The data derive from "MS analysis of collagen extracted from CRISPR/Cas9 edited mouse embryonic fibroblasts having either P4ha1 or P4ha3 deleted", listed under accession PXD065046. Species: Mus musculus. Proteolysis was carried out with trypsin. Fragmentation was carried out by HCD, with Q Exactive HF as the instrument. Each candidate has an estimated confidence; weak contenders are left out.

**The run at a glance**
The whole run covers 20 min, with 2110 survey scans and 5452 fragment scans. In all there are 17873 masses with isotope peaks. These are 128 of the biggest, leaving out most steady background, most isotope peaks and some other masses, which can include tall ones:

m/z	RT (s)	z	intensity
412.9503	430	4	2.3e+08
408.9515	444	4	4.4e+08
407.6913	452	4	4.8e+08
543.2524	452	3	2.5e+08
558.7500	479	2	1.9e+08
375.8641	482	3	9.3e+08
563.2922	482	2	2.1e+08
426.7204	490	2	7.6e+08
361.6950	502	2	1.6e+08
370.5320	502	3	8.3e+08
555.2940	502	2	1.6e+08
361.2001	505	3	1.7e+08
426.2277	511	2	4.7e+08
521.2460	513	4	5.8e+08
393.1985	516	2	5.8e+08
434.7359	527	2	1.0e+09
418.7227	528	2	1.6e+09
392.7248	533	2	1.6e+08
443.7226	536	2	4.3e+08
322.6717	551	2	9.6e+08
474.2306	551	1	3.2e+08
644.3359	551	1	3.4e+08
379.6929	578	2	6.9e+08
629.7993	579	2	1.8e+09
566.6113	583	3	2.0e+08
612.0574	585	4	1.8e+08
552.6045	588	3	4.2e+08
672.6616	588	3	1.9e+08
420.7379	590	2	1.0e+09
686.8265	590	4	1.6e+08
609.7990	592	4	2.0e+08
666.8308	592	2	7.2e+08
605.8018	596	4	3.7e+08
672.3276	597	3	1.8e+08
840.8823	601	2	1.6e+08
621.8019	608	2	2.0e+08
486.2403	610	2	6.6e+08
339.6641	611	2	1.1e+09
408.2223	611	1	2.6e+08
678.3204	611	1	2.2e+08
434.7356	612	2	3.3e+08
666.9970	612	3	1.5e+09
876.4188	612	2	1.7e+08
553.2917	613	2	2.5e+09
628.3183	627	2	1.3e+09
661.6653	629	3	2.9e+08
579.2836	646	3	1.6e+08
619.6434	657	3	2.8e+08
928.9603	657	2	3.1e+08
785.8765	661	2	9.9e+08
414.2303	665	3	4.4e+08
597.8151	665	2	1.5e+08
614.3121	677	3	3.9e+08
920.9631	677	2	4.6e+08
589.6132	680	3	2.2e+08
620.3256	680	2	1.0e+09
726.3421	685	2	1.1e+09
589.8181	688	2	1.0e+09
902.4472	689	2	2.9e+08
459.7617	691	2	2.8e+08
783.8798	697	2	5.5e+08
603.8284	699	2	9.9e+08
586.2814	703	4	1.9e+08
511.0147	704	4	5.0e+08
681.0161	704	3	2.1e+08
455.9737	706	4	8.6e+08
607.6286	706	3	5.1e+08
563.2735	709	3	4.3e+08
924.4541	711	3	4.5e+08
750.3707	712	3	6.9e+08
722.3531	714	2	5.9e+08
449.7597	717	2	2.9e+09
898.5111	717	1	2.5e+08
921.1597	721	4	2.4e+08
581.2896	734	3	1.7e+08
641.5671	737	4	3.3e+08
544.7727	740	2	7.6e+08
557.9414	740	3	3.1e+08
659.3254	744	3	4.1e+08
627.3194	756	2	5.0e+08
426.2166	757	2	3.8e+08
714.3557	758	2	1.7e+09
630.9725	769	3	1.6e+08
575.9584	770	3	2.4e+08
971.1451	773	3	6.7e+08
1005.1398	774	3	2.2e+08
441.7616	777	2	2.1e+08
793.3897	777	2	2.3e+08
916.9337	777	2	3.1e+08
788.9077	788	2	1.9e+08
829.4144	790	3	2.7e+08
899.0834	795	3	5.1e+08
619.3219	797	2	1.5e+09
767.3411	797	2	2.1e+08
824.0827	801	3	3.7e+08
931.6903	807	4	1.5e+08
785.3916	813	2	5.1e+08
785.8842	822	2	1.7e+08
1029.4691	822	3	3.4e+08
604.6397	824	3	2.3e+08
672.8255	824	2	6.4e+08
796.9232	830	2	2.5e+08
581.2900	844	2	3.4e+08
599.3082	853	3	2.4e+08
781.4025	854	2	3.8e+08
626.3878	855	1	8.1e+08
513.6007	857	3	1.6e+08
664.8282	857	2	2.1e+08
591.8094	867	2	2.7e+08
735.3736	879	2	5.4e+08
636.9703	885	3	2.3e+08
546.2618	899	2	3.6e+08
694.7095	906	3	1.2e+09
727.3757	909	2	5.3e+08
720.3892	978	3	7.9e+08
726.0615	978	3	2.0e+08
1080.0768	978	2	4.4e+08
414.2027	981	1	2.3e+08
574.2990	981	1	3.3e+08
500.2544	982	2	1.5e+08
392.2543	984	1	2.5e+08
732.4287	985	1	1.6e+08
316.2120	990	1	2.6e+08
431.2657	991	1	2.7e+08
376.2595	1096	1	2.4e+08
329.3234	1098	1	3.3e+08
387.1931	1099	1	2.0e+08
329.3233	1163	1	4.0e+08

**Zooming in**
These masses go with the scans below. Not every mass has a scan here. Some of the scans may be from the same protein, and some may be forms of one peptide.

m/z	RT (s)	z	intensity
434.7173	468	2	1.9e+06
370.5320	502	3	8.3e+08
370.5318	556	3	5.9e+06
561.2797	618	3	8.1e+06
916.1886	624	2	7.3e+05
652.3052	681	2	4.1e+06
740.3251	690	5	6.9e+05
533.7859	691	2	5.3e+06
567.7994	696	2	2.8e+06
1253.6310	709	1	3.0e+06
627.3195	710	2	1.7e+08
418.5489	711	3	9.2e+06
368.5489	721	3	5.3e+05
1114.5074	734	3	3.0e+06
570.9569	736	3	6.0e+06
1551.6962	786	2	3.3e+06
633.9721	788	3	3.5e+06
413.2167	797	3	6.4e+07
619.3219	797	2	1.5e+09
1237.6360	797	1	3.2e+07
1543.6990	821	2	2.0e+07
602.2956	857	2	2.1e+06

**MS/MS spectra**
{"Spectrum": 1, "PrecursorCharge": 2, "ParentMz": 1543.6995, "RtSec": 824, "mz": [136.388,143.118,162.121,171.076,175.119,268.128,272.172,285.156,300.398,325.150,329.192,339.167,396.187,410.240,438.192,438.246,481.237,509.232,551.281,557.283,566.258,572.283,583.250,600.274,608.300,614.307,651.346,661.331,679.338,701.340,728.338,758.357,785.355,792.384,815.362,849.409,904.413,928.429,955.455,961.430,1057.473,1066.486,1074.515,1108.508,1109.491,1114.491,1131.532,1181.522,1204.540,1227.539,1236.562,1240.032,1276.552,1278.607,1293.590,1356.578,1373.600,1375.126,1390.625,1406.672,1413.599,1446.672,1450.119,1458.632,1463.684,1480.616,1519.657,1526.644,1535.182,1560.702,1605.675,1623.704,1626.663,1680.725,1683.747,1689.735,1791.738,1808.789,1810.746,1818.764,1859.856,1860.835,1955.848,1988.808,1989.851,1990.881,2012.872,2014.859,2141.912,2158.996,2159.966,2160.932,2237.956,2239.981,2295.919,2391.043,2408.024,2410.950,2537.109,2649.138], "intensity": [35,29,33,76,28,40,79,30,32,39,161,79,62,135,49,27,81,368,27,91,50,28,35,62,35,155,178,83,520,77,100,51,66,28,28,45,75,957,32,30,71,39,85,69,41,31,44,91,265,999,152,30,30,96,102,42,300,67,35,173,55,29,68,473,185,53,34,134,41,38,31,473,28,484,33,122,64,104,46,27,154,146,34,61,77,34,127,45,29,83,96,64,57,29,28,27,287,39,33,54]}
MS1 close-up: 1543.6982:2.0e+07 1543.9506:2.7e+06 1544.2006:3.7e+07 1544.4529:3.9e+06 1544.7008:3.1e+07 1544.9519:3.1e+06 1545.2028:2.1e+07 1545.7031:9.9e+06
Best hit: GLP(ox)GPP(ox)GAP(ox)GPQGFQGPP(ox)GEP(ox)GEP(ox)GGSGPMGPR, 70%; another sequence or form, 30%
Peak assignments: 175.12: y1 +R, 272.17: y2 +P, 329.19: y3 +G, 557.28: y5 +PM, 614.31: y6 +G, 701.34: y7 +S, 758.36: y8 +G, 928.43: y10 +P(ox)G, 1057.47: y11 +E, 1114.49: y12 +G, 1227.54: y13 +P(ox), 1356.58: y14 +E, 1413.60: y15 +G, 1526.64: y16 +P(ox), 1623.70: y17 +P, 1680.73: y18 +G, 1808.79: y19 +Q, 1955.85: y20 +F, 2012.87: y21 +G, 2237.96: y23 +PQ, 2408.02: y25 +P(ox)G, 1204.54: y25²⁺, 1240.03: y26²⁺ +A, 2649.14: y28 +P(ox)G, 1373.60: y29²⁺ +P, 1458.63: y31²⁺ +P(ox)G, 551.28: b6, 608.30: b7 +G, 679.34: b8 +A, 792.38: b9 +P(ox), 849.41: b10 +G, 1074.52: b12 +PQ, 1131.53: b13 +G, 1278.61: b14 +F, 1406.67: b15 +Q, 1463.68: b16 +G, 1859.86: b20, 2159.00: b23 +P(ox)GE, 1605.68: y17-H2O, 1791.74: y19-NH3, 2391.04: y25-NH3, 1450.12: y31-NH3²⁺, 661.33: b8-H2O, 1446.67: b16-NH3, 2141.91: b23-NH3, 143.12: a2, 651.35: a8, 1535.18: precursor-NH3²⁺, 171.08: int P(ox)G, 268.13: int P(ox)GP, 325.15: int GPP(ox)G, 339.17: int PP(ox)GA, 396.19: int P(ox)GPQ, 438.19: int P(ox)GPP(ox)G, 509.23: int P(ox)GPP(ox)GA, 600.27: int P(ox)GPQGF, 1860.84: b20 isotope, 2159.97: b23 isotope

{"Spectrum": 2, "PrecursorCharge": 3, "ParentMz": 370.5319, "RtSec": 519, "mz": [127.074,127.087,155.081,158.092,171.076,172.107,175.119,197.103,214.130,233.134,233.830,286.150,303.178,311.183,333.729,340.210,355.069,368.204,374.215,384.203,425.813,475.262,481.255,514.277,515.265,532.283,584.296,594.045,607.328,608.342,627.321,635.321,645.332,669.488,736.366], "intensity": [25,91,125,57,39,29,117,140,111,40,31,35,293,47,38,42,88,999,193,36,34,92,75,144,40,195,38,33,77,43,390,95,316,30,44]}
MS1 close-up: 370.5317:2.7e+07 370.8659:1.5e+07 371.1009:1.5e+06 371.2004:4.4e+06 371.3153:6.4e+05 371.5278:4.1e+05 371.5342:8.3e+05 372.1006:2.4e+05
Best hit: GRPGPP(ox)GTAGAR, 70%; another sequence or form, 30%
Peak assignments: 175.12: y1 +R, 303.18: y3 +GA, 374.22: y4 +A, 475.26: y5 +T, 532.28: y6 +G, 645.33: y7 +P(ox), 214.13: b2 +GR, 311.18: b3 +P, 368.20: b4 +G, 233.13: b5²⁺ +P, 635.32: b7 +P(ox)G, 158.09: y1-NH3, 286.15: y3-NH3, 514.28: y6-H2O, 627.32: y7-H2O, 197.10: b2-NH3, 340.21: a4, 607.33: a7, 127.09: int PG-CO, 155.08: int PG, 171.08: int P(ox)G, 608.34: a7 isotope

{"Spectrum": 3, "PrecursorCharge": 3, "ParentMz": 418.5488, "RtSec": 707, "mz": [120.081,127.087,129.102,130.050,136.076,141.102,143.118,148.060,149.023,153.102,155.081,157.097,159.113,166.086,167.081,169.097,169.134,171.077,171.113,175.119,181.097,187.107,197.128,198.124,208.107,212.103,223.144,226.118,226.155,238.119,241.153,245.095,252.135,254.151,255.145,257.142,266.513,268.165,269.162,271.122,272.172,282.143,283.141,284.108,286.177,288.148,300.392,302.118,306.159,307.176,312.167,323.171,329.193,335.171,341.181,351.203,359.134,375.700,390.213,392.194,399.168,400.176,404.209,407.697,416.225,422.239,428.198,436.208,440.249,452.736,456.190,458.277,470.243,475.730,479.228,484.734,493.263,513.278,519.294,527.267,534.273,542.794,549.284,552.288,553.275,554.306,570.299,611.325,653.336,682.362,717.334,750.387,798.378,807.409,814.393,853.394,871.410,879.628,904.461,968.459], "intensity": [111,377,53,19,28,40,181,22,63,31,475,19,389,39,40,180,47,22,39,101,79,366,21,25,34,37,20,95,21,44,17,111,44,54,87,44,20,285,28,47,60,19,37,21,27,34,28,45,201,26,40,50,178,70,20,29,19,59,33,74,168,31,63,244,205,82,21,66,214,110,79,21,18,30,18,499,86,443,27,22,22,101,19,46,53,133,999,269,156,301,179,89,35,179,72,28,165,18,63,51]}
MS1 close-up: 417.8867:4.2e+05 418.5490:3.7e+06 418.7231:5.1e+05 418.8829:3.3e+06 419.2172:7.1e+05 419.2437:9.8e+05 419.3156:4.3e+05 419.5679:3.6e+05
Best hit: VSVPGPM(ox)GPSGPR, 98%
Peak assignments: 175.12: y1 +R, 272.17: y2 +P, 329.19: y3 +G, 416.23: y4 +S, 513.28: y5 +P, 257.14: y5²⁺, 570.30: y6 +G, 717.33: y7 +M(ox), 814.39: y8 +P, 407.70: y8²⁺, 871.41: y9 +G, 436.21: y9²⁺, 968.46: y10 +P, 484.73: y10²⁺, 534.27: y11²⁺ +V, 187.11: b2 +VS, 286.18: b3 +V, 440.25: b5 +PG, 255.15: y2-NH3, 312.17: y3-NH3, 552.29: y6-H2O, 553.28: y6-NH3, 653.34: y7-CH4SO, 750.39: y8-CH4SO, 375.70: y8-CH4SO²⁺, 807.41: y9-CH4SO, 853.39: y9-H2O, 404.21: y9-CH4SO²⁺, 904.46: y10-CH4SO, 452.74: y10-CH4SO²⁺, 475.73: y10-H2O²⁺, 169.10: b2-H2O, 268.17: b3-H2O, 422.24: b5-H2O, 519.29: b6-H2O, 159.11: a2, 127.09: int PG-CO, 155.08: int PG, 169.13: int VP-CO, 197.13: int VP, 245.10: int PM(ox), 252.14: int PGP, 254.15: int VPG, 302.12: int GPM(ox), 341.18: int SVPG, 351.20: int VPGP, 359.13: int GPM(ox)G, 399.17: int PGPM(ox), 456.19: int PGPM(ox)G, 400.18: int PGPM(ox) isotope

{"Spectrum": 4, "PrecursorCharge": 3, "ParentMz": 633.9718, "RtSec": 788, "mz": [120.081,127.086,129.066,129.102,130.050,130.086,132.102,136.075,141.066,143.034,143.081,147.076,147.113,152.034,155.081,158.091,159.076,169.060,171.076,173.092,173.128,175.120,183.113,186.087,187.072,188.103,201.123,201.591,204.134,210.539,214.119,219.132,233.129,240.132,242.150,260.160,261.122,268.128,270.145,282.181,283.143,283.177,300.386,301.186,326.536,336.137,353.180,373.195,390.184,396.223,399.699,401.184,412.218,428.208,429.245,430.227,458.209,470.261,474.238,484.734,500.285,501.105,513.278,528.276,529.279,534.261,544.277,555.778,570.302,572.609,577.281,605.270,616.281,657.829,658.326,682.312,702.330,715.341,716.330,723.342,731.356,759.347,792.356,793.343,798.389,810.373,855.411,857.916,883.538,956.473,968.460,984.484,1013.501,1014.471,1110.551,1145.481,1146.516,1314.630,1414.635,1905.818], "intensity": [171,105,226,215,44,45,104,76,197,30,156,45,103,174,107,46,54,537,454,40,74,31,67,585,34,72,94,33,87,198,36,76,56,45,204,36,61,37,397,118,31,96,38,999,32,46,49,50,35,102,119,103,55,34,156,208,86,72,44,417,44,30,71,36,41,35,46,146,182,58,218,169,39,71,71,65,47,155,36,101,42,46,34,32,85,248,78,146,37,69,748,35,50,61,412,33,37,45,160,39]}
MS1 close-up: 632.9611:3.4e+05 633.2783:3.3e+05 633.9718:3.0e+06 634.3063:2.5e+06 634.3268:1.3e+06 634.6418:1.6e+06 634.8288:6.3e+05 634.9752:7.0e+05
Best hit: GQP(ox)GVMGFPGP(ox)KGNDGAPGK, 65%; GQPGVM(ox)GFPGP(ox)KGNDGAPGK, 5%; another sequence or form, 30%
Peak assignments, assuming the first: 147.11: y1 +K, 204.13: y2 +G, 301.19: y3 +P, 429.25: y5 +GA, 544.28: y6 +D, 658.33: y7 +N, 715.34: y8 +G, 956.47: y10 +P(ox)K, 1013.50: y11 +G, 1110.55: y12 +P, 555.78: y12²⁺, 1314.63: y14 +GF, 657.83: y14²⁺, 723.34: y15²⁺ +M, 857.92: y18²⁺ +P(ox)GV, 186.09: b2 +GQ, 129.10: y1-H2O, 130.09: y1-NH3, 283.18: y3-H2O, 412.22: y5-NH3, 169.06: b2-NH3, 158.09: a2, 268.13: int PGP(ox), 270.15: int P(ox)GV, 283.14: int GAPG, 336.14: int MGF, 396.22: int PGP(ox)K, 401.18: int P(ox)GVM, 458.21: int P(ox)GVMG, 605.27: int P(ox)GVMGF, 120.08: immonium F

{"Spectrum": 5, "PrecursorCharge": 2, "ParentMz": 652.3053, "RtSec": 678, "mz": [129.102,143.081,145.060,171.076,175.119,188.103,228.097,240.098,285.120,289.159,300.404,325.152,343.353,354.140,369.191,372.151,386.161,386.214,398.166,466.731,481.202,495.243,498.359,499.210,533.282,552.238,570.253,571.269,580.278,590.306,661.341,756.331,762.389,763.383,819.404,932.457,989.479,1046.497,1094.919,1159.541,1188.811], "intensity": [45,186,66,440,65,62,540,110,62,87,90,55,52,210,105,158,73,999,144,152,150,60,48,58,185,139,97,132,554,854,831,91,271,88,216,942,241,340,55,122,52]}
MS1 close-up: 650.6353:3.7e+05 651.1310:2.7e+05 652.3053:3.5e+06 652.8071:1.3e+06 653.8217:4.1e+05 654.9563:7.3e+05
Best hit: GSP(ox)GGP(ox)GTAGFPGGR, 90%
Peak assignments: 175.12: y1 +R, 289.16: y3 +GG, 386.21: y4 +P, 533.28: y5 +F, 590.31: y6 +G, 661.34: y7 +A, 762.39: y8 +T, 819.40: y9 +G, 932.46: y10 +P(ox), 466.73: y10²⁺, 989.48: y11 +G, 495.24: y11²⁺, 1046.50: y12 +G, 1159.54: y13 +P(ox), 580.28: y13²⁺, 145.06: b2 +GS, 372.15: b5 +P(ox)GG, 369.19: y4-NH3, 571.27: y13-H2O²⁺, 240.10: b3-H2O, 354.14: b5-H2O, 143.08: int P(ox)G-CO, 171.08: int P(ox)G, 228.10: int P(ox)GG, 285.12: int GGP(ox)G, 398.17: int P(ox)GGP(ox)G, 499.21: int P(ox)GGP(ox)GT, 763.38: y8 isotope

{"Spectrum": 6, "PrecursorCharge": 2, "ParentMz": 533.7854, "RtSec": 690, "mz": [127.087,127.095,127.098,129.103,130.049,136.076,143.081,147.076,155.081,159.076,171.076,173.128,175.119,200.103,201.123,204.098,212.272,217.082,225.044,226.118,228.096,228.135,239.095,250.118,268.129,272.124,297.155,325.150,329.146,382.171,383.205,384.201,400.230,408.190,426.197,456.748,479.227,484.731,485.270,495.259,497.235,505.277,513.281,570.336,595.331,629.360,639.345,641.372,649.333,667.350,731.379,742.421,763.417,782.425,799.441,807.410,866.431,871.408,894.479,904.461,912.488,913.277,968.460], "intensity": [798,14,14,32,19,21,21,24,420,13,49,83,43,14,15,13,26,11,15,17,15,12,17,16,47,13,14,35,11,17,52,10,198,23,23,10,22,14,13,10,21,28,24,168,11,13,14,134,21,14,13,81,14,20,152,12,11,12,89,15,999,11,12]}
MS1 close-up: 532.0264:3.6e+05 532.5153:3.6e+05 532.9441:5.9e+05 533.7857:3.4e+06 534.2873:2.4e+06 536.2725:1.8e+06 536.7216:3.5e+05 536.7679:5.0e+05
Best hit: GPP(ox)GTAGIPGAR, 90%
Peak assignments: 175.12: y1 +R, 400.23: y4 +PGA, 570.34: y6 +GI, 641.37: y7 +A, 742.42: y8 +T, 799.44: y9 +G, 912.49: y10 +P(ox), 456.75: y10²⁺, 505.28: y11²⁺ +P, 155.08: b2 +GP, 268.13: b3 +P(ox), 325.15: b4 +G, 426.20: b5 +T, 497.24: b6 +A, 383.21: y4-NH3, 894.48: y10-H2O, 250.12: b3-H2O, 408.19: b5-H2O, 479.23: b6-H2O, 649.33: b8-H2O, 127.09: a2, 297.16: a4, 143.08: int P(ox)G-CO, 159.08: int GT, 171.08: int P(ox)G, 226.12: int PGA, 272.12: int P(ox)GT

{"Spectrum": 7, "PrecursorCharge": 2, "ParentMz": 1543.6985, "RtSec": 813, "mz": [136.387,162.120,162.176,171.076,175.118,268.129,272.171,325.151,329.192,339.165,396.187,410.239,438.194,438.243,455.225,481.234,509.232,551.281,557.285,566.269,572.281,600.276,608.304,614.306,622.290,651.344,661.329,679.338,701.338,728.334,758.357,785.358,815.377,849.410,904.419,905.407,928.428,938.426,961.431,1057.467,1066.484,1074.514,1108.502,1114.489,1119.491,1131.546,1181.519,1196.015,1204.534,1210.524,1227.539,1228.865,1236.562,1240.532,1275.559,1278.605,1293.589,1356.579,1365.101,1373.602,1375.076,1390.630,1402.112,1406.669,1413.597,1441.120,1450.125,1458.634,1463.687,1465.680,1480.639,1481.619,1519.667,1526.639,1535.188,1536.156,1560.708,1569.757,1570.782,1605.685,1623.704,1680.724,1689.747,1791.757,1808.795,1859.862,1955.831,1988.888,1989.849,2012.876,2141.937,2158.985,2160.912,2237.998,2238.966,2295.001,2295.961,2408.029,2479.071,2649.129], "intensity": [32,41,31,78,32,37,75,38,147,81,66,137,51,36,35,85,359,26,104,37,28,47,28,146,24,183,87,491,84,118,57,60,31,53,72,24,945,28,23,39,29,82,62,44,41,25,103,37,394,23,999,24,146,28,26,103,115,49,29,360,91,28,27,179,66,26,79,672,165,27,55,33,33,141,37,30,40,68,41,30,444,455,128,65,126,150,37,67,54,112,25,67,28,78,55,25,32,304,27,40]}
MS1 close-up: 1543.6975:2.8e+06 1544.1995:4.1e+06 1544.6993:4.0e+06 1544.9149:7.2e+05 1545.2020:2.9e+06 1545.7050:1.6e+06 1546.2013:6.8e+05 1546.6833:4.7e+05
Best hit: GLP(ox)GPP(ox)GAP(ox)GPQGFQGPP(ox)GEP(ox)GEP(ox)GGSGPMGPR, 75%; another sequence or form, 25%
Peak assignments: 175.12: y1 +R, 272.17: y2 +P, 329.19: y3 +G, 557.29: y5 +PM, 614.31: y6 +G, 701.34: y7 +S, 758.36: y8 +G, 815.38: y9 +G, 928.43: y10 +P(ox), 1057.47: y11 +E, 1114.49: y12 +G, 1227.54: y13 +P(ox), 1356.58: y14 +E, 1413.60: y15 +G, 1526.64: y16 +P(ox), 1623.70: y17 +P, 1680.72: y18 +G, 1808.80: y19 +Q, 1955.83: y20 +F, 2012.88: y21 +G, 2238.00: y23 +PQ, 1119.49: y23²⁺, 2295.00: y24 +G, 2408.03: y25 +P(ox), 1204.53: y25²⁺, 2479.07: y26 +A, 2649.13: y28 +P(ox)G, 1373.60: y29²⁺ +P, 1402.11: y30²⁺ +G, 1458.63: y31²⁺ +P(ox), 551.28: b6, 608.30: b7 +G, 679.34: b8 +A, 849.41: b10 +P(ox)G, 1074.51: b12 +PQ, 1131.55: b13 +G, 1278.61: b14 +F, 1406.67: b15 +Q, 1463.69: b16 +G, 1859.86: b20, 2158.99: b23 +P(ox)GE, 1210.52: y13-NH3, 1605.69: y17-H2O, 1791.76: y19-NH3, 1196.02: y25-NH3²⁺, 1365.10: y29-NH3²⁺, 1450.13: y31-NH3²⁺, 661.33: b8-H2O, 2141.94: b23-NH3, 651.34: a8, 1535.19: precursor-NH3²⁺, 171.08: int P(ox)G, 268.13: int P(ox)GP, 325.15: int GPP(ox)G, 339.17: int PP(ox)GA, 396.19: int P(ox)GPQ, 438.19: int P(ox)GPP(ox)G, 509.23: int P(ox)GPP(ox)GA, 600.28: int P(ox)GPQGF, 2238.97: y23 isotope

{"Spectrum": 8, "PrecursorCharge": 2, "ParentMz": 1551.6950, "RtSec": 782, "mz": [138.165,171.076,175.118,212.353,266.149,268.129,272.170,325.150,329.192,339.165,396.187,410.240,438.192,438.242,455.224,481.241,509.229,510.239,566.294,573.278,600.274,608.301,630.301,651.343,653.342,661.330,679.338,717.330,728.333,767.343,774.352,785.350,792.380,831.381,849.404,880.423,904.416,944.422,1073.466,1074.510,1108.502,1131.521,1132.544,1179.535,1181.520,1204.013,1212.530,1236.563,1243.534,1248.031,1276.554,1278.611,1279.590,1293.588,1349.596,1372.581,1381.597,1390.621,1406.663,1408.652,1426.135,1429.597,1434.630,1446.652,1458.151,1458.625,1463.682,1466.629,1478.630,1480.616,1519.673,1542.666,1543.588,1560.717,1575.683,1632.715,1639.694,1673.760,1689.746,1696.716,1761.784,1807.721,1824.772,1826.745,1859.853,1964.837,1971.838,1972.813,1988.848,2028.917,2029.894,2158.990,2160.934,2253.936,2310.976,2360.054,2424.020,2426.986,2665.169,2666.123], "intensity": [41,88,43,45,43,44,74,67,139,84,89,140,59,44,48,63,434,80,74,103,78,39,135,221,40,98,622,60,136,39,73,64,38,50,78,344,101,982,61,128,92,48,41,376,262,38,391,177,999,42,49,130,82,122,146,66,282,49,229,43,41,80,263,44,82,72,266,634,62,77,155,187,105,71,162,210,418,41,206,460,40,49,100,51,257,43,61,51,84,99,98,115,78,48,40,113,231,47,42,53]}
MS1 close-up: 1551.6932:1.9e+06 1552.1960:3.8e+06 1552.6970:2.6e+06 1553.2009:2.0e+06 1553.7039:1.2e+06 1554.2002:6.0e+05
Best hit: GLP(ox)GPP(ox)GAP(ox)GPQGFQGPP(ox)GEP(ox)GEP(ox)GGSGP(ox)MGPR, 35%; GLP(ox)GPP(ox)GAP(ox)GPQGFQGPP(ox)GEP(ox)GEP(ox)GGSGPM(ox)GPR, 35%; another sequence or form, 30%
Peak assignments, assuming the first: 175.12: y1 +R, 272.17: y2 +P, 329.19: y3 +G, 573.28: y5 +P(ox)M, 630.30: y6 +G, 717.33: y7 +S, 774.35: y8 +G, 831.38: y9 +G, 944.42: y10 +P(ox), 1073.47: y11 +E, 1243.53: y13 +P(ox)G, 1372.58: y14 +E, 1429.60: y15 +G, 1542.67: y16 +P(ox), 1639.69: y17 +P, 1696.72: y18 +G, 1824.77: y19 +Q, 1971.84: y20 +F, 2253.94: y23 +PQG, 2310.98: y24 +G, 2424.02: y25 +P(ox), 1212.53: y25²⁺, 1248.03: y26²⁺ +A, 1276.55: y27²⁺ +G, 2665.17: y28 +P(ox), 1381.60: y29²⁺ +P, 1466.63: y31²⁺ +P(ox)G, 438.24: b5, 608.30: b7 +P(ox)G, 679.34: b8 +A, 792.38: b9 +P(ox), 849.40: b10 +G, 1074.51: b12 +PQ, 1131.52: b13 +G, 1278.61: b14 +F, 1406.66: b15 +Q, 1463.68: b16 +G, 1560.72: b17 +P, 1673.76: b18 +P(ox), 1859.85: b20 +GE, 2029.89: b22 +P(ox)G, 2158.99: b23 +E, 1807.72: y19-NH3, 1204.01: y25-NH3²⁺, 1458.15: y31-NH3²⁺, 266.15: b3-H2O, 661.33: b8-H2O, 1446.65: b16-NH3, 410.24: a5, 651.34: a8, 171.08: int P(ox)G, 268.13: int P(ox)GP, 325.15: int GPP(ox)G, 339.17: int PP(ox)GA, 396.19: int P(ox)GPQ, 438.19: int P(ox)GPP(ox)G, 509.23: int P(ox)GPP(ox)GA, 600.27: int P(ox)GPQGF, 510.24: int P(ox)GPP(ox)GA isotope, 1132.54: b13 isotope, 1972.81: y20 isotope

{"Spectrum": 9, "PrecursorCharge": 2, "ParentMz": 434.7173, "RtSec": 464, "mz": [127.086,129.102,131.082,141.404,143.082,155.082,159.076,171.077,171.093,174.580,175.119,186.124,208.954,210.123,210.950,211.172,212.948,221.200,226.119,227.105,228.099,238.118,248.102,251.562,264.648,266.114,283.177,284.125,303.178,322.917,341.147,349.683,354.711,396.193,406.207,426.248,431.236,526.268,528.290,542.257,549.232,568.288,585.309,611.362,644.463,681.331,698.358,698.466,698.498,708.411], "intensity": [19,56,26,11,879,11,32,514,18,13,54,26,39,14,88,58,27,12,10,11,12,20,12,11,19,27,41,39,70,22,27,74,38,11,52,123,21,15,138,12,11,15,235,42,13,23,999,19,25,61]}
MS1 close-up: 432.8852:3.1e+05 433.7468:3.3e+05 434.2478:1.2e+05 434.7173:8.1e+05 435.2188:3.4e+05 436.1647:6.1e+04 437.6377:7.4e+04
Best hit: GP(ox)P(ox)GPQGAR, 90%
Peak assignments: 175.12: y1 +R, 303.18: y3 +GA, 431.24: y4 +Q, 528.29: y5 +P, 264.65: y5²⁺, 585.31: y6 +G, 698.36: y7 +P(ox), 349.68: y7²⁺, 406.21: y8²⁺ +P(ox), 171.08: b2 +GP(ox), 284.13: b3 +P(ox), 341.15: b4 +G, 568.29: y6-NH3, 681.33: y7-NH3, 266.11: b3-H2O, 549.23: b6-NH3, 143.08: a2, 127.09: int GP-CO, 155.08: int GP, 226.12: int PQ, 227.11: int P(ox)P(ox), 396.19: int P(ox)GPQ

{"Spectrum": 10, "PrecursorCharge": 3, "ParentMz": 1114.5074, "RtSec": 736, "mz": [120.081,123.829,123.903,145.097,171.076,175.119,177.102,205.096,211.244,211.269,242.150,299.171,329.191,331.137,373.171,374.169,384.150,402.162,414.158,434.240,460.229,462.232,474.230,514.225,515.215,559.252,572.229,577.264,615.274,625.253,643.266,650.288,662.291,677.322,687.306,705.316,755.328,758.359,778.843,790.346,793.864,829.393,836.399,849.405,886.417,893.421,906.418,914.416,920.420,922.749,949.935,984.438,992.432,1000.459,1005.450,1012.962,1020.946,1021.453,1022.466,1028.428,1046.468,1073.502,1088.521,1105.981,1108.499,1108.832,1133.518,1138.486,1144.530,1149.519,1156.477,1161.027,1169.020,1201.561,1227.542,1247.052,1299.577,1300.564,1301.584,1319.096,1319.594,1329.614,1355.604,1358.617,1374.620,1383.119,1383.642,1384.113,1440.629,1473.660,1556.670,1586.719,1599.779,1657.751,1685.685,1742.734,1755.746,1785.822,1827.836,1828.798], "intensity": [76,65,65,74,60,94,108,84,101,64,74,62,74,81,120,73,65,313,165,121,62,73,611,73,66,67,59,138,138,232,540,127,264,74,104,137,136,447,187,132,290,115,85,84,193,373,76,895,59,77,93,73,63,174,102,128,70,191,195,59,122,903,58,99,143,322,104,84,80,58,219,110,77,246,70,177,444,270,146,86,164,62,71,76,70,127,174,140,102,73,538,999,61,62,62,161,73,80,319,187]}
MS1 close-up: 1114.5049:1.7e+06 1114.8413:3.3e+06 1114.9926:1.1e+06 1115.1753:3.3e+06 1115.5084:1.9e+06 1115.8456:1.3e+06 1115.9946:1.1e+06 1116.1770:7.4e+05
Best hit: GFSGLDGAKGDAGPAGP(ox)KGEP(ox)GSP(ox)GENGAP(ox)GQMGPR, 35%; GFSGLDGAKGDAGP(ox)AGPKGEP(ox)GSP(ox)GENGAP(ox)GQMGPR, 20%; another sequence or form, 45%
Peak assignments, assuming the first: 175.12: y1 +R, 329.19: y3 +GP, 460.23: y4 +M, 758.36: y7 +P(ox)GQ, 829.39: y8 +A, 886.42: y9 +G, 1000.46: y10 +N, 1299.58: y13 +P(ox)GE, 650.29: y13²⁺, 1556.67: y16 +P(ox)GS, 778.84: y16²⁺, 1685.69: y17 +E, 1742.73: y18 +G, 992.43: y20²⁺ +P(ox)K, 1020.95: y21²⁺ +G, 1169.02: y25²⁺, 1319.10: y28²⁺ +KGD, 1383.12: y30²⁺ +GA, 1440.63: y31²⁺ +D, 1046.47: y34³⁺ +SGL, 205.10: b2 +GF, 462.23: b5 +SGL, 577.26: b6 +D, 705.32: b8 +GA, 1005.45: b11 +KGD, 1133.52: b13 +AG, 1301.58: b15 +PA, 1358.62: b16 +G, 1599.78: b18 +P(ox)K, 1785.82: b20 +GE, 893.42: b20²⁺, 949.94: b21²⁺ +P(ox), 1374.62: y30-NH3²⁺, 331.14: b4-H2O, 559.25: b6-H2O, 687.31: b8-H2O, 1012.96: b23-H2O²⁺, 177.10: a2, 434.24: a5, 677.32: a8, 1108.50: precursor-H2O³⁺, 1108.83: precursor-NH3³⁺, 299.17: int GP(ox)K, 373.17: int SGLD, 414.16: int P(ox)GEN, 120.08: immonium F, 1300.56: y13 isotope, 1319.59: y28²⁺ isotope, 1383.64: y30²⁺ isotope

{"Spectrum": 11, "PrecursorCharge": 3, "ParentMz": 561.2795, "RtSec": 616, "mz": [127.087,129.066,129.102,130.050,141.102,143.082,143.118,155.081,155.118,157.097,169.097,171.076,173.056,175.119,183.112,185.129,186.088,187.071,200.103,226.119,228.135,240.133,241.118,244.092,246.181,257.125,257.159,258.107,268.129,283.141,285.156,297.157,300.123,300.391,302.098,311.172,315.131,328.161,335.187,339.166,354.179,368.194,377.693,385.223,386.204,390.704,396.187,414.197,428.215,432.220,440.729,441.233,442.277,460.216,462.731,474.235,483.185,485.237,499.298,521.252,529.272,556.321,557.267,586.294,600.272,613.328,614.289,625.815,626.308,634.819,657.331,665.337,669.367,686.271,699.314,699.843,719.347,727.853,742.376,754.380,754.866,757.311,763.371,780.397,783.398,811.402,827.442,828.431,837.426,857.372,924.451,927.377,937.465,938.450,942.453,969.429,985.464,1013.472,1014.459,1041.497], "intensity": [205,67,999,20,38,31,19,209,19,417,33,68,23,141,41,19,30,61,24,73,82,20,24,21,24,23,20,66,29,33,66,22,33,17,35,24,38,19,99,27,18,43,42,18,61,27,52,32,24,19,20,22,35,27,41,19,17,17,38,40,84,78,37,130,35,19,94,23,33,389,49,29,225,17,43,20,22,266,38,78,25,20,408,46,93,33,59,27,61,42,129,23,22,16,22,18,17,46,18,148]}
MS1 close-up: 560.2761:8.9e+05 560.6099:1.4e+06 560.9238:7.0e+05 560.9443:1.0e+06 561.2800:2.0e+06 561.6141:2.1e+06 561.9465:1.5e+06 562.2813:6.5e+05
Best hit: GVAGEP(ox)GRDGTP(ox)GGPGIR, 50%; another sequence or form, 50%
Peak assignments: 175.12: y1 +R, 442.28: y4 +PGI, 499.30: y5 +G, 556.32: y6 +G, 669.37: y7 +P(ox), 335.19: y7²⁺, 827.44: y9 +GT, 942.45: y10 +D, 634.82: y13²⁺ +P(ox)GR, 727.85: y15²⁺ +GE, 763.37: y16²⁺ +A, 157.10: b2 +GV, 228.14: b3 +A, 285.16: b4 +G, 414.20: b5 +E, 1013.47: b11, 924.45: y10-H2O, 462.73: y10-H2O²⁺, 625.82: y13-H2O²⁺, 626.31: y13-NH3²⁺, 719.35: y15-NH3²⁺, 754.87: y16-NH3²⁺, 396.19: b5-H2O, 129.10: a2, 257.16: a4, 386.20: a5, 985.46: a11, 127.09: int GP-CO, 129.07: int AG, 143.08: int P(ox)G-CO, 155.08: int GP, 171.08: int P(ox)G, 173.06: int DG, 187.07: int GE, 258.11: int AGE, 300.12: int GEP(ox), 600.27: int P(ox)GRDGT, 1014.46: b11 isotope

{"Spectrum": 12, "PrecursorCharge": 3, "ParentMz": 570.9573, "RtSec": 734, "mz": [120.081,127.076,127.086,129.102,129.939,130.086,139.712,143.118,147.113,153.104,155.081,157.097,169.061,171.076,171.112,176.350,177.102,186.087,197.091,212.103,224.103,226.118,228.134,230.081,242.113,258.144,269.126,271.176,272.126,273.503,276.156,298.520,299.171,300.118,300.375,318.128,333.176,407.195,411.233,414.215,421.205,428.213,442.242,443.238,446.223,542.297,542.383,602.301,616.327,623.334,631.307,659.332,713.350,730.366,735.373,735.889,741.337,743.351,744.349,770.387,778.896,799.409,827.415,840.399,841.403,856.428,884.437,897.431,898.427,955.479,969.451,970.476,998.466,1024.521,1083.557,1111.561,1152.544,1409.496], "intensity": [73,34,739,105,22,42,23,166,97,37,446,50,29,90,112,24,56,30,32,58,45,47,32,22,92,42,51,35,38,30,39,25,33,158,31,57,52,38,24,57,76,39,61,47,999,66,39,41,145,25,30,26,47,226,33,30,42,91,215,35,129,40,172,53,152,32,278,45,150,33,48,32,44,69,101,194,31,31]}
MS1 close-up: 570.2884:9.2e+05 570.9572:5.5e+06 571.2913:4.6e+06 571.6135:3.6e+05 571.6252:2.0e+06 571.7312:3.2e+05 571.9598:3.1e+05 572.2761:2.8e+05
Best hit: GPSGFRGPAGPNGIP(ox)GEK, 90%
Peak assignments: 147.11: y1 +K, 276.16: y2 +E, 333.18: y3 +G, 446.22: y4 +P(ox), 616.33: y6 +GI, 730.37: y7 +N, 955.48: y10 +AGP, 735.37: y15²⁺, 778.90: y16²⁺ +S, 155.08: b2 +GP, 242.11: b3 +S, 602.30: b6 +GFR, 659.33: b7 +G, 827.42: b9 +PA, 414.22: b9²⁺, 884.44: b10 +G, 1152.54: b13 +PNG, 129.10: y1-H2O, 130.09: y1-NH3, 258.14: y2-H2O, 428.21: y4-H2O, 713.35: y7-NH3, 770.39: y16-NH3²⁺, 224.10: b3-H2O, 127.09: a2, 799.41: a9, 143.12: int GI-CO, 171.08: int P(ox)G, 171.11: int GI, 212.10: int PN, 226.12: int GPA, 269.13: int GPN, 300.12: int P(ox)GE, 120.08: immonium F

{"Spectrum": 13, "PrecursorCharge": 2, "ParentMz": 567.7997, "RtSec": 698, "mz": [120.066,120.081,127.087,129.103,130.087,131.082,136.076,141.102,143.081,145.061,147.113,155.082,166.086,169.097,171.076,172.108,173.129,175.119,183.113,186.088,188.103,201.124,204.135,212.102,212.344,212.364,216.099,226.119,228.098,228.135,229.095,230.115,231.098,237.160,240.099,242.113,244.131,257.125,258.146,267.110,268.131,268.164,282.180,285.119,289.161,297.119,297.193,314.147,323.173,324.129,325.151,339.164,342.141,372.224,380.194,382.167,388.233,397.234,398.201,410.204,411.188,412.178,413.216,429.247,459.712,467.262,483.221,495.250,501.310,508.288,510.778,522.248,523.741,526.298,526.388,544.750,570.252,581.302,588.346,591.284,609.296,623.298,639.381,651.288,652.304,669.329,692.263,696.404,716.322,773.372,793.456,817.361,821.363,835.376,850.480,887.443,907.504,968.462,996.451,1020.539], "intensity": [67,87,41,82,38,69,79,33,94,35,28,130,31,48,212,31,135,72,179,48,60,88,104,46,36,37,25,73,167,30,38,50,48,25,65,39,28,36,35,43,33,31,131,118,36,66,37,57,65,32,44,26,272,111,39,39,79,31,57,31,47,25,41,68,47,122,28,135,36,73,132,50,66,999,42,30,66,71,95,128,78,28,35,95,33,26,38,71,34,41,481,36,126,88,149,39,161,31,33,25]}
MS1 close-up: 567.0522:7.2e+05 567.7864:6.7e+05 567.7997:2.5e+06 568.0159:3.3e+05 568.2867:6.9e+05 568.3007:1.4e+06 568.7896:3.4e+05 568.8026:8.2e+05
Best hit: GGP(ox)GGPGLPGPAGK, 90%
Peak assignments: 147.11: y1 +K, 204.14: y2 +G, 372.22: y4 +PA, 429.25: y5 +G, 526.30: y6 +P, 639.38: y7 +L, 696.40: y8 +G, 793.46: y9 +P, 397.23: y9²⁺, 850.48: y10 +G, 907.50: y11 +G, 1020.54: y12 +P(ox), 510.78: y12²⁺, 228.10: b3 +GGP(ox), 285.12: b4 +G, 342.14: b5 +G, 609.30: b8 +PGL, 129.10: y1-H2O, 130.09: y1-NH3, 258.15: y3-NH3, 267.11: b4-H2O, 324.13: b5-H2O, 591.28: b8-H2O, 257.13: a4, 314.15: a5, 581.30: a8, 127.09: int GP-CO, 141.10: int PA-CO, 143.08: int GP(ox)-CO, 155.08: int GP, 169.10: int PA, 171.08: int GP(ox), 212.10: int GGP, 226.12: int GPA, 268.16: int PGL, 323.17: int PGPA, 325.15: int P(ox)GGP, 380.19: int PGPAG, 382.17: int P(ox)GGPG, 495.25: int P(ox)GGPGL

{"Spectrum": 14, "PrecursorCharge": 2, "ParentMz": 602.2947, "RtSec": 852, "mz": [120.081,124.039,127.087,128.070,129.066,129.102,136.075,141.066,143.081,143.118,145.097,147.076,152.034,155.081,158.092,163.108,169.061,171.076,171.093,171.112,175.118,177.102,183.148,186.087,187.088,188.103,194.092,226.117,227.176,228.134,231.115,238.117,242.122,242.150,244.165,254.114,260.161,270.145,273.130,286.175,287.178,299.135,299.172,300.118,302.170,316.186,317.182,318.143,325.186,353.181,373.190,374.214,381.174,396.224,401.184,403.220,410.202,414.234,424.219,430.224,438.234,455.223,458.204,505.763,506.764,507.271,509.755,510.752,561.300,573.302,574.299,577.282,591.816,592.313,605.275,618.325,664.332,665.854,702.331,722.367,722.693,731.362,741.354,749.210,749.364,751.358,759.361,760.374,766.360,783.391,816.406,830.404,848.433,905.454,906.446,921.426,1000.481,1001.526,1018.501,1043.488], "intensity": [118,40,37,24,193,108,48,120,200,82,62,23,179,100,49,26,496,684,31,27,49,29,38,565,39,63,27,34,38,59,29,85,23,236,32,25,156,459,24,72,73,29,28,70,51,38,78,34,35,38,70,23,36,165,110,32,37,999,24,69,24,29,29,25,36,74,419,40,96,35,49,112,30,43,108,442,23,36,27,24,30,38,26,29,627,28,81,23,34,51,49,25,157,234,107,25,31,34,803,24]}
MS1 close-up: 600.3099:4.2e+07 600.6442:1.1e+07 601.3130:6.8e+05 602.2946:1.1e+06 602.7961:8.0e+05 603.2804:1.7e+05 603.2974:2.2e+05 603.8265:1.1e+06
Best hit: GQP(ox)GVMGFPGP(ox)K, 75%; another sequence or form, 25%
Peak assignments: 260.16: y2 +P(ox)K, 317.18: y3 +G, 414.23: y4 +P, 561.30: y5 +F, 618.33: y6 +G, 749.36: y7 +M, 848.43: y8 +V, 905.45: y9 +G, 1018.50: y10 +P(ox), 509.76: y10²⁺, 186.09: b2 +GQ, 299.14: b3 +P(ox), 455.22: b5 +GV, 129.10: y1-H2O, 242.15: y2-H2O, 299.17: y3-H2O, 396.22: y4-H2O, 169.06: b2-NH3, 158.09: a2, 127.09: int PG-CO, 143.08: int P(ox)G-CO, 155.08: int PG, 171.08: int P(ox)G, 231.12: int VM, 270.15: int P(ox)GV, 401.18: int P(ox)GVM, 458.20: int P(ox)GVMG, 605.28: int P(ox)GVMGF, 120.08: immonium F, 187.09: b2 isotope, 906.45: y9 isotope

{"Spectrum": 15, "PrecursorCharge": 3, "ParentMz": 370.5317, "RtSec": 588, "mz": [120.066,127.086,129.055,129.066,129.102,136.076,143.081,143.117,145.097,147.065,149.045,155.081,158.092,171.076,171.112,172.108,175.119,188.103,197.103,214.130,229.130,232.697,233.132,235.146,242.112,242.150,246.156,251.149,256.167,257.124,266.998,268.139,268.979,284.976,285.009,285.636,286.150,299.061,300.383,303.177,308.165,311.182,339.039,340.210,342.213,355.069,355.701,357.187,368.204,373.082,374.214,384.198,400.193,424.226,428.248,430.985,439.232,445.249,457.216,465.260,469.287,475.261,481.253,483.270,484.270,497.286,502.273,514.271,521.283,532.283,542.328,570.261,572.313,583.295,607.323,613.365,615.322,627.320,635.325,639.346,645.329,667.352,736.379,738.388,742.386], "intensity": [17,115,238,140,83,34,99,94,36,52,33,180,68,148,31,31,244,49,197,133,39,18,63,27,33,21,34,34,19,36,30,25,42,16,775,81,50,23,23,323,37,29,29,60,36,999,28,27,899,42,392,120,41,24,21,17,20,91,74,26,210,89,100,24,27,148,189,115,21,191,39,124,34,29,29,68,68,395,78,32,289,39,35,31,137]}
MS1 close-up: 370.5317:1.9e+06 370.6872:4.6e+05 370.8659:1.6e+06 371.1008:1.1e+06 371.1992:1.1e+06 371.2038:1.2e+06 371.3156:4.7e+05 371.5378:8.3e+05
Best hit: GRPGPP(ox)GTAGAR, 90%
Peak assignments: 175.12: y1 +R, 246.16: y2 +A, 303.18: y3 +G, 374.21: y4 +A, 475.26: y5 +T, 532.28: y6 +G, 645.33: y7 +P(ox), 742.39: y8 +P, 214.13: b2 +GR, 311.18: b3 +P, 368.20: b4 +G, 465.26: b5 +P, 233.13: b5²⁺, 635.33: b7 +P(ox)G, 736.38: b8 +T, 158.09: y1-NH3, 229.13: y2-NH3, 286.15: y3-NH3, 357.19: y4-NH3, 514.27: y6-H2O, 627.32: y7-H2O, 197.10: b2-NH3, 340.21: a4, 607.32: a7, 127.09: int PG-CO, 129.07: int AG, 143.08: int P(ox)G-CO, 155.08: int PG, 171.08: int P(ox)G

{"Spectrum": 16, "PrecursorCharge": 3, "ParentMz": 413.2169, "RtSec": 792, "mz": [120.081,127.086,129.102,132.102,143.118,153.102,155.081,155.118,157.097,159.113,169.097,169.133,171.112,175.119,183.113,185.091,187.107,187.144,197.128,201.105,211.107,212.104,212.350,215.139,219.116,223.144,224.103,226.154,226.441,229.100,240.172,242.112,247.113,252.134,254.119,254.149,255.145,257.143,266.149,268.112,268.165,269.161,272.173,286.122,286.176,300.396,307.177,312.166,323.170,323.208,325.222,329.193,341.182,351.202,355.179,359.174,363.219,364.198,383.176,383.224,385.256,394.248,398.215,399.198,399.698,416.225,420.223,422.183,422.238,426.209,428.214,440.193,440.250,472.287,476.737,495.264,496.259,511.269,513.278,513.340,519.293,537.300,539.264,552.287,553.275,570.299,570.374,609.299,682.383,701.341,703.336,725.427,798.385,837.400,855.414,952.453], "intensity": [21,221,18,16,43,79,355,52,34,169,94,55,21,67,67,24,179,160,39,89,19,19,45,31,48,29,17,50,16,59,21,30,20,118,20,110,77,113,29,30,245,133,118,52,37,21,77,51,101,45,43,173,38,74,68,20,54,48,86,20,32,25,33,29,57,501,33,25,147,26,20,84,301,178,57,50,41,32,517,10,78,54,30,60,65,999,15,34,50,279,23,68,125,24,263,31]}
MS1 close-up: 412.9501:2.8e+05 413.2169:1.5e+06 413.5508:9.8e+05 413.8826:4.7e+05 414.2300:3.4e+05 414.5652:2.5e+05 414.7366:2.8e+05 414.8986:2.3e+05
Against scan 3, the neutral mass is about 16.00 Da lighter. The peaks in common include that scan's b5, y1, y2, y3, y4, y5, y5²⁺ and y6. Shifted by that mass, divided by the ion's charge: that scan's y7 to 701.34, y8 to 798.39, y8²⁺ to 399.70, y9 to 855.41, y9²⁺ to 428.21.
Best hit: VSVPGPMGPSGPR, 99%
Peak assignments: 175.12: y1 +R, 272.17: y2 +P, 329.19: y3 +G, 416.23: y4 +S, 513.28: y5 +P, 257.14: y5²⁺, 570.30: y6 +G, 701.34: y7 +M, 798.39: y8 +P, 399.70: y8²⁺, 855.41: y9 +G, 428.21: y9²⁺, 476.74: y10²⁺ +P, 187.11: b2 +VS, 286.18: b3 +V, 440.25: b5 +PG, 537.30: b6 +P, 255.15: y2-NH3, 312.17: y3-NH3, 398.22: y4-H2O, 399.20: y4-NH3, 495.26: y5-H2O, 552.29: y6-H2O, 553.28: y6-NH3, 837.40: y9-H2O, 169.10: b2-H2O, 268.17: b3-H2O, 422.24: b5-H2O, 519.29: b6-H2O, 159.11: a2, 127.09: int PG-CO, 155.08: int PG, 157.10: int PS-CO, 169.13: int VP-CO, 185.09: int PS, 197.13: int VP, 201.11: int PM-CO, 224.10: int GPS-H2O, 229.10: int PM, 242.11: int GPS, 252.13: int PGP, 254.15: int VPG, 286.12: int GPM, 341.18: int SVPG, 351.20: int VPGP, 383.18: int PGPM, 440.19: int PGPMG

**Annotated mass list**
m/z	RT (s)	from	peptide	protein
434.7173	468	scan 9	GP(ox)P(ox)GPQGAR	Col1a1 (or a close relative)
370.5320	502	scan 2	GRPGPP(ox)GTAGAR (uncertain)	Col1a1, if the peptide is right
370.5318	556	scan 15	GRPGPP(ox)GTAGAR	Col1a1
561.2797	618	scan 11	GVAGEP(ox)GRDGTP(ox)GGPGIR (uncertain)	Col3a1, if the peptide is right
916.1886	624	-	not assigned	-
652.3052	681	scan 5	GSP(ox)GGP(ox)GTAGFPGGR	Col3a1
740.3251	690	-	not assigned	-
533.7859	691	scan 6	GPP(ox)GTAGIPGAR	Col3a1
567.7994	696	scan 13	GGP(ox)GGPGLPGPAGK	Col3a1
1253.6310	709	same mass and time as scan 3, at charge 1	VSVPGPM(ox)GPSGPR	Col1a1
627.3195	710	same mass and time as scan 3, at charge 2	VSVPGPM(ox)GPSGPR	Col1a1
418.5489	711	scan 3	VSVPGPM(ox)GPSGPR	Col1a1
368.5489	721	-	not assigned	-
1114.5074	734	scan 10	GFSGLDGAKGDAGPAGP(ox)KGEP(ox)GSP(ox)GENGAP(ox)GQMGPR (only a guess)	Col1a1, if the peptide is right
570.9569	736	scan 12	GPSGFRGPAGPNGIP(ox)GEK	Col3a1
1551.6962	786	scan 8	GLP(ox)GPP(ox)GAP(ox)GPQGFQGPP(ox)GEP(ox)GEP(ox)GGSGP(ox)MGPR (only a guess)	Col1a1, if the peptide is right
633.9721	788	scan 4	GQP(ox)GVMGFPGP(ox)KGNDGAPGK (uncertain)	Col3a1, if the peptide is right
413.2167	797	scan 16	VSVPGPMGPSGPR	Col1a1
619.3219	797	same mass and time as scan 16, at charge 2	VSVPGPMGPSGPR	Col1a1
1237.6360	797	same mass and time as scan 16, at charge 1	VSVPGPMGPSGPR	Col1a1
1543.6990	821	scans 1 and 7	GLP(ox)GPP(ox)GAP(ox)GPQGFQGPP(ox)GEP(ox)GEP(ox)GGSGPMGPR (uncertain)	Col1a1, if the peptide is right
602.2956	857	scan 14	GQP(ox)GVMGFPGP(ox)K (uncertain)	Col3a1 (or a close relative), if the peptide is right

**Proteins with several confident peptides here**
- Scans 3, 9, 15 and 16: 3 peptides of Collagen alpha-1(I) chain (Col1a1, P11087). These scans cover residues 164-176, 234-242 and 300-311 of its 1453 residues. 1 of the peptides could also come from a close relative. Scans 1, 2, 7, 8 and 10 may belong here too.
- Scans 5, 6, 12 and 13: 4 peptides of Collagen alpha-1(III) chain (Col3a1, P08121). These scans cover residues 485-502, 596-609, 683-694 and 863-877 of its 1464 residues. Scans 4, 11 and 14 may belong here too.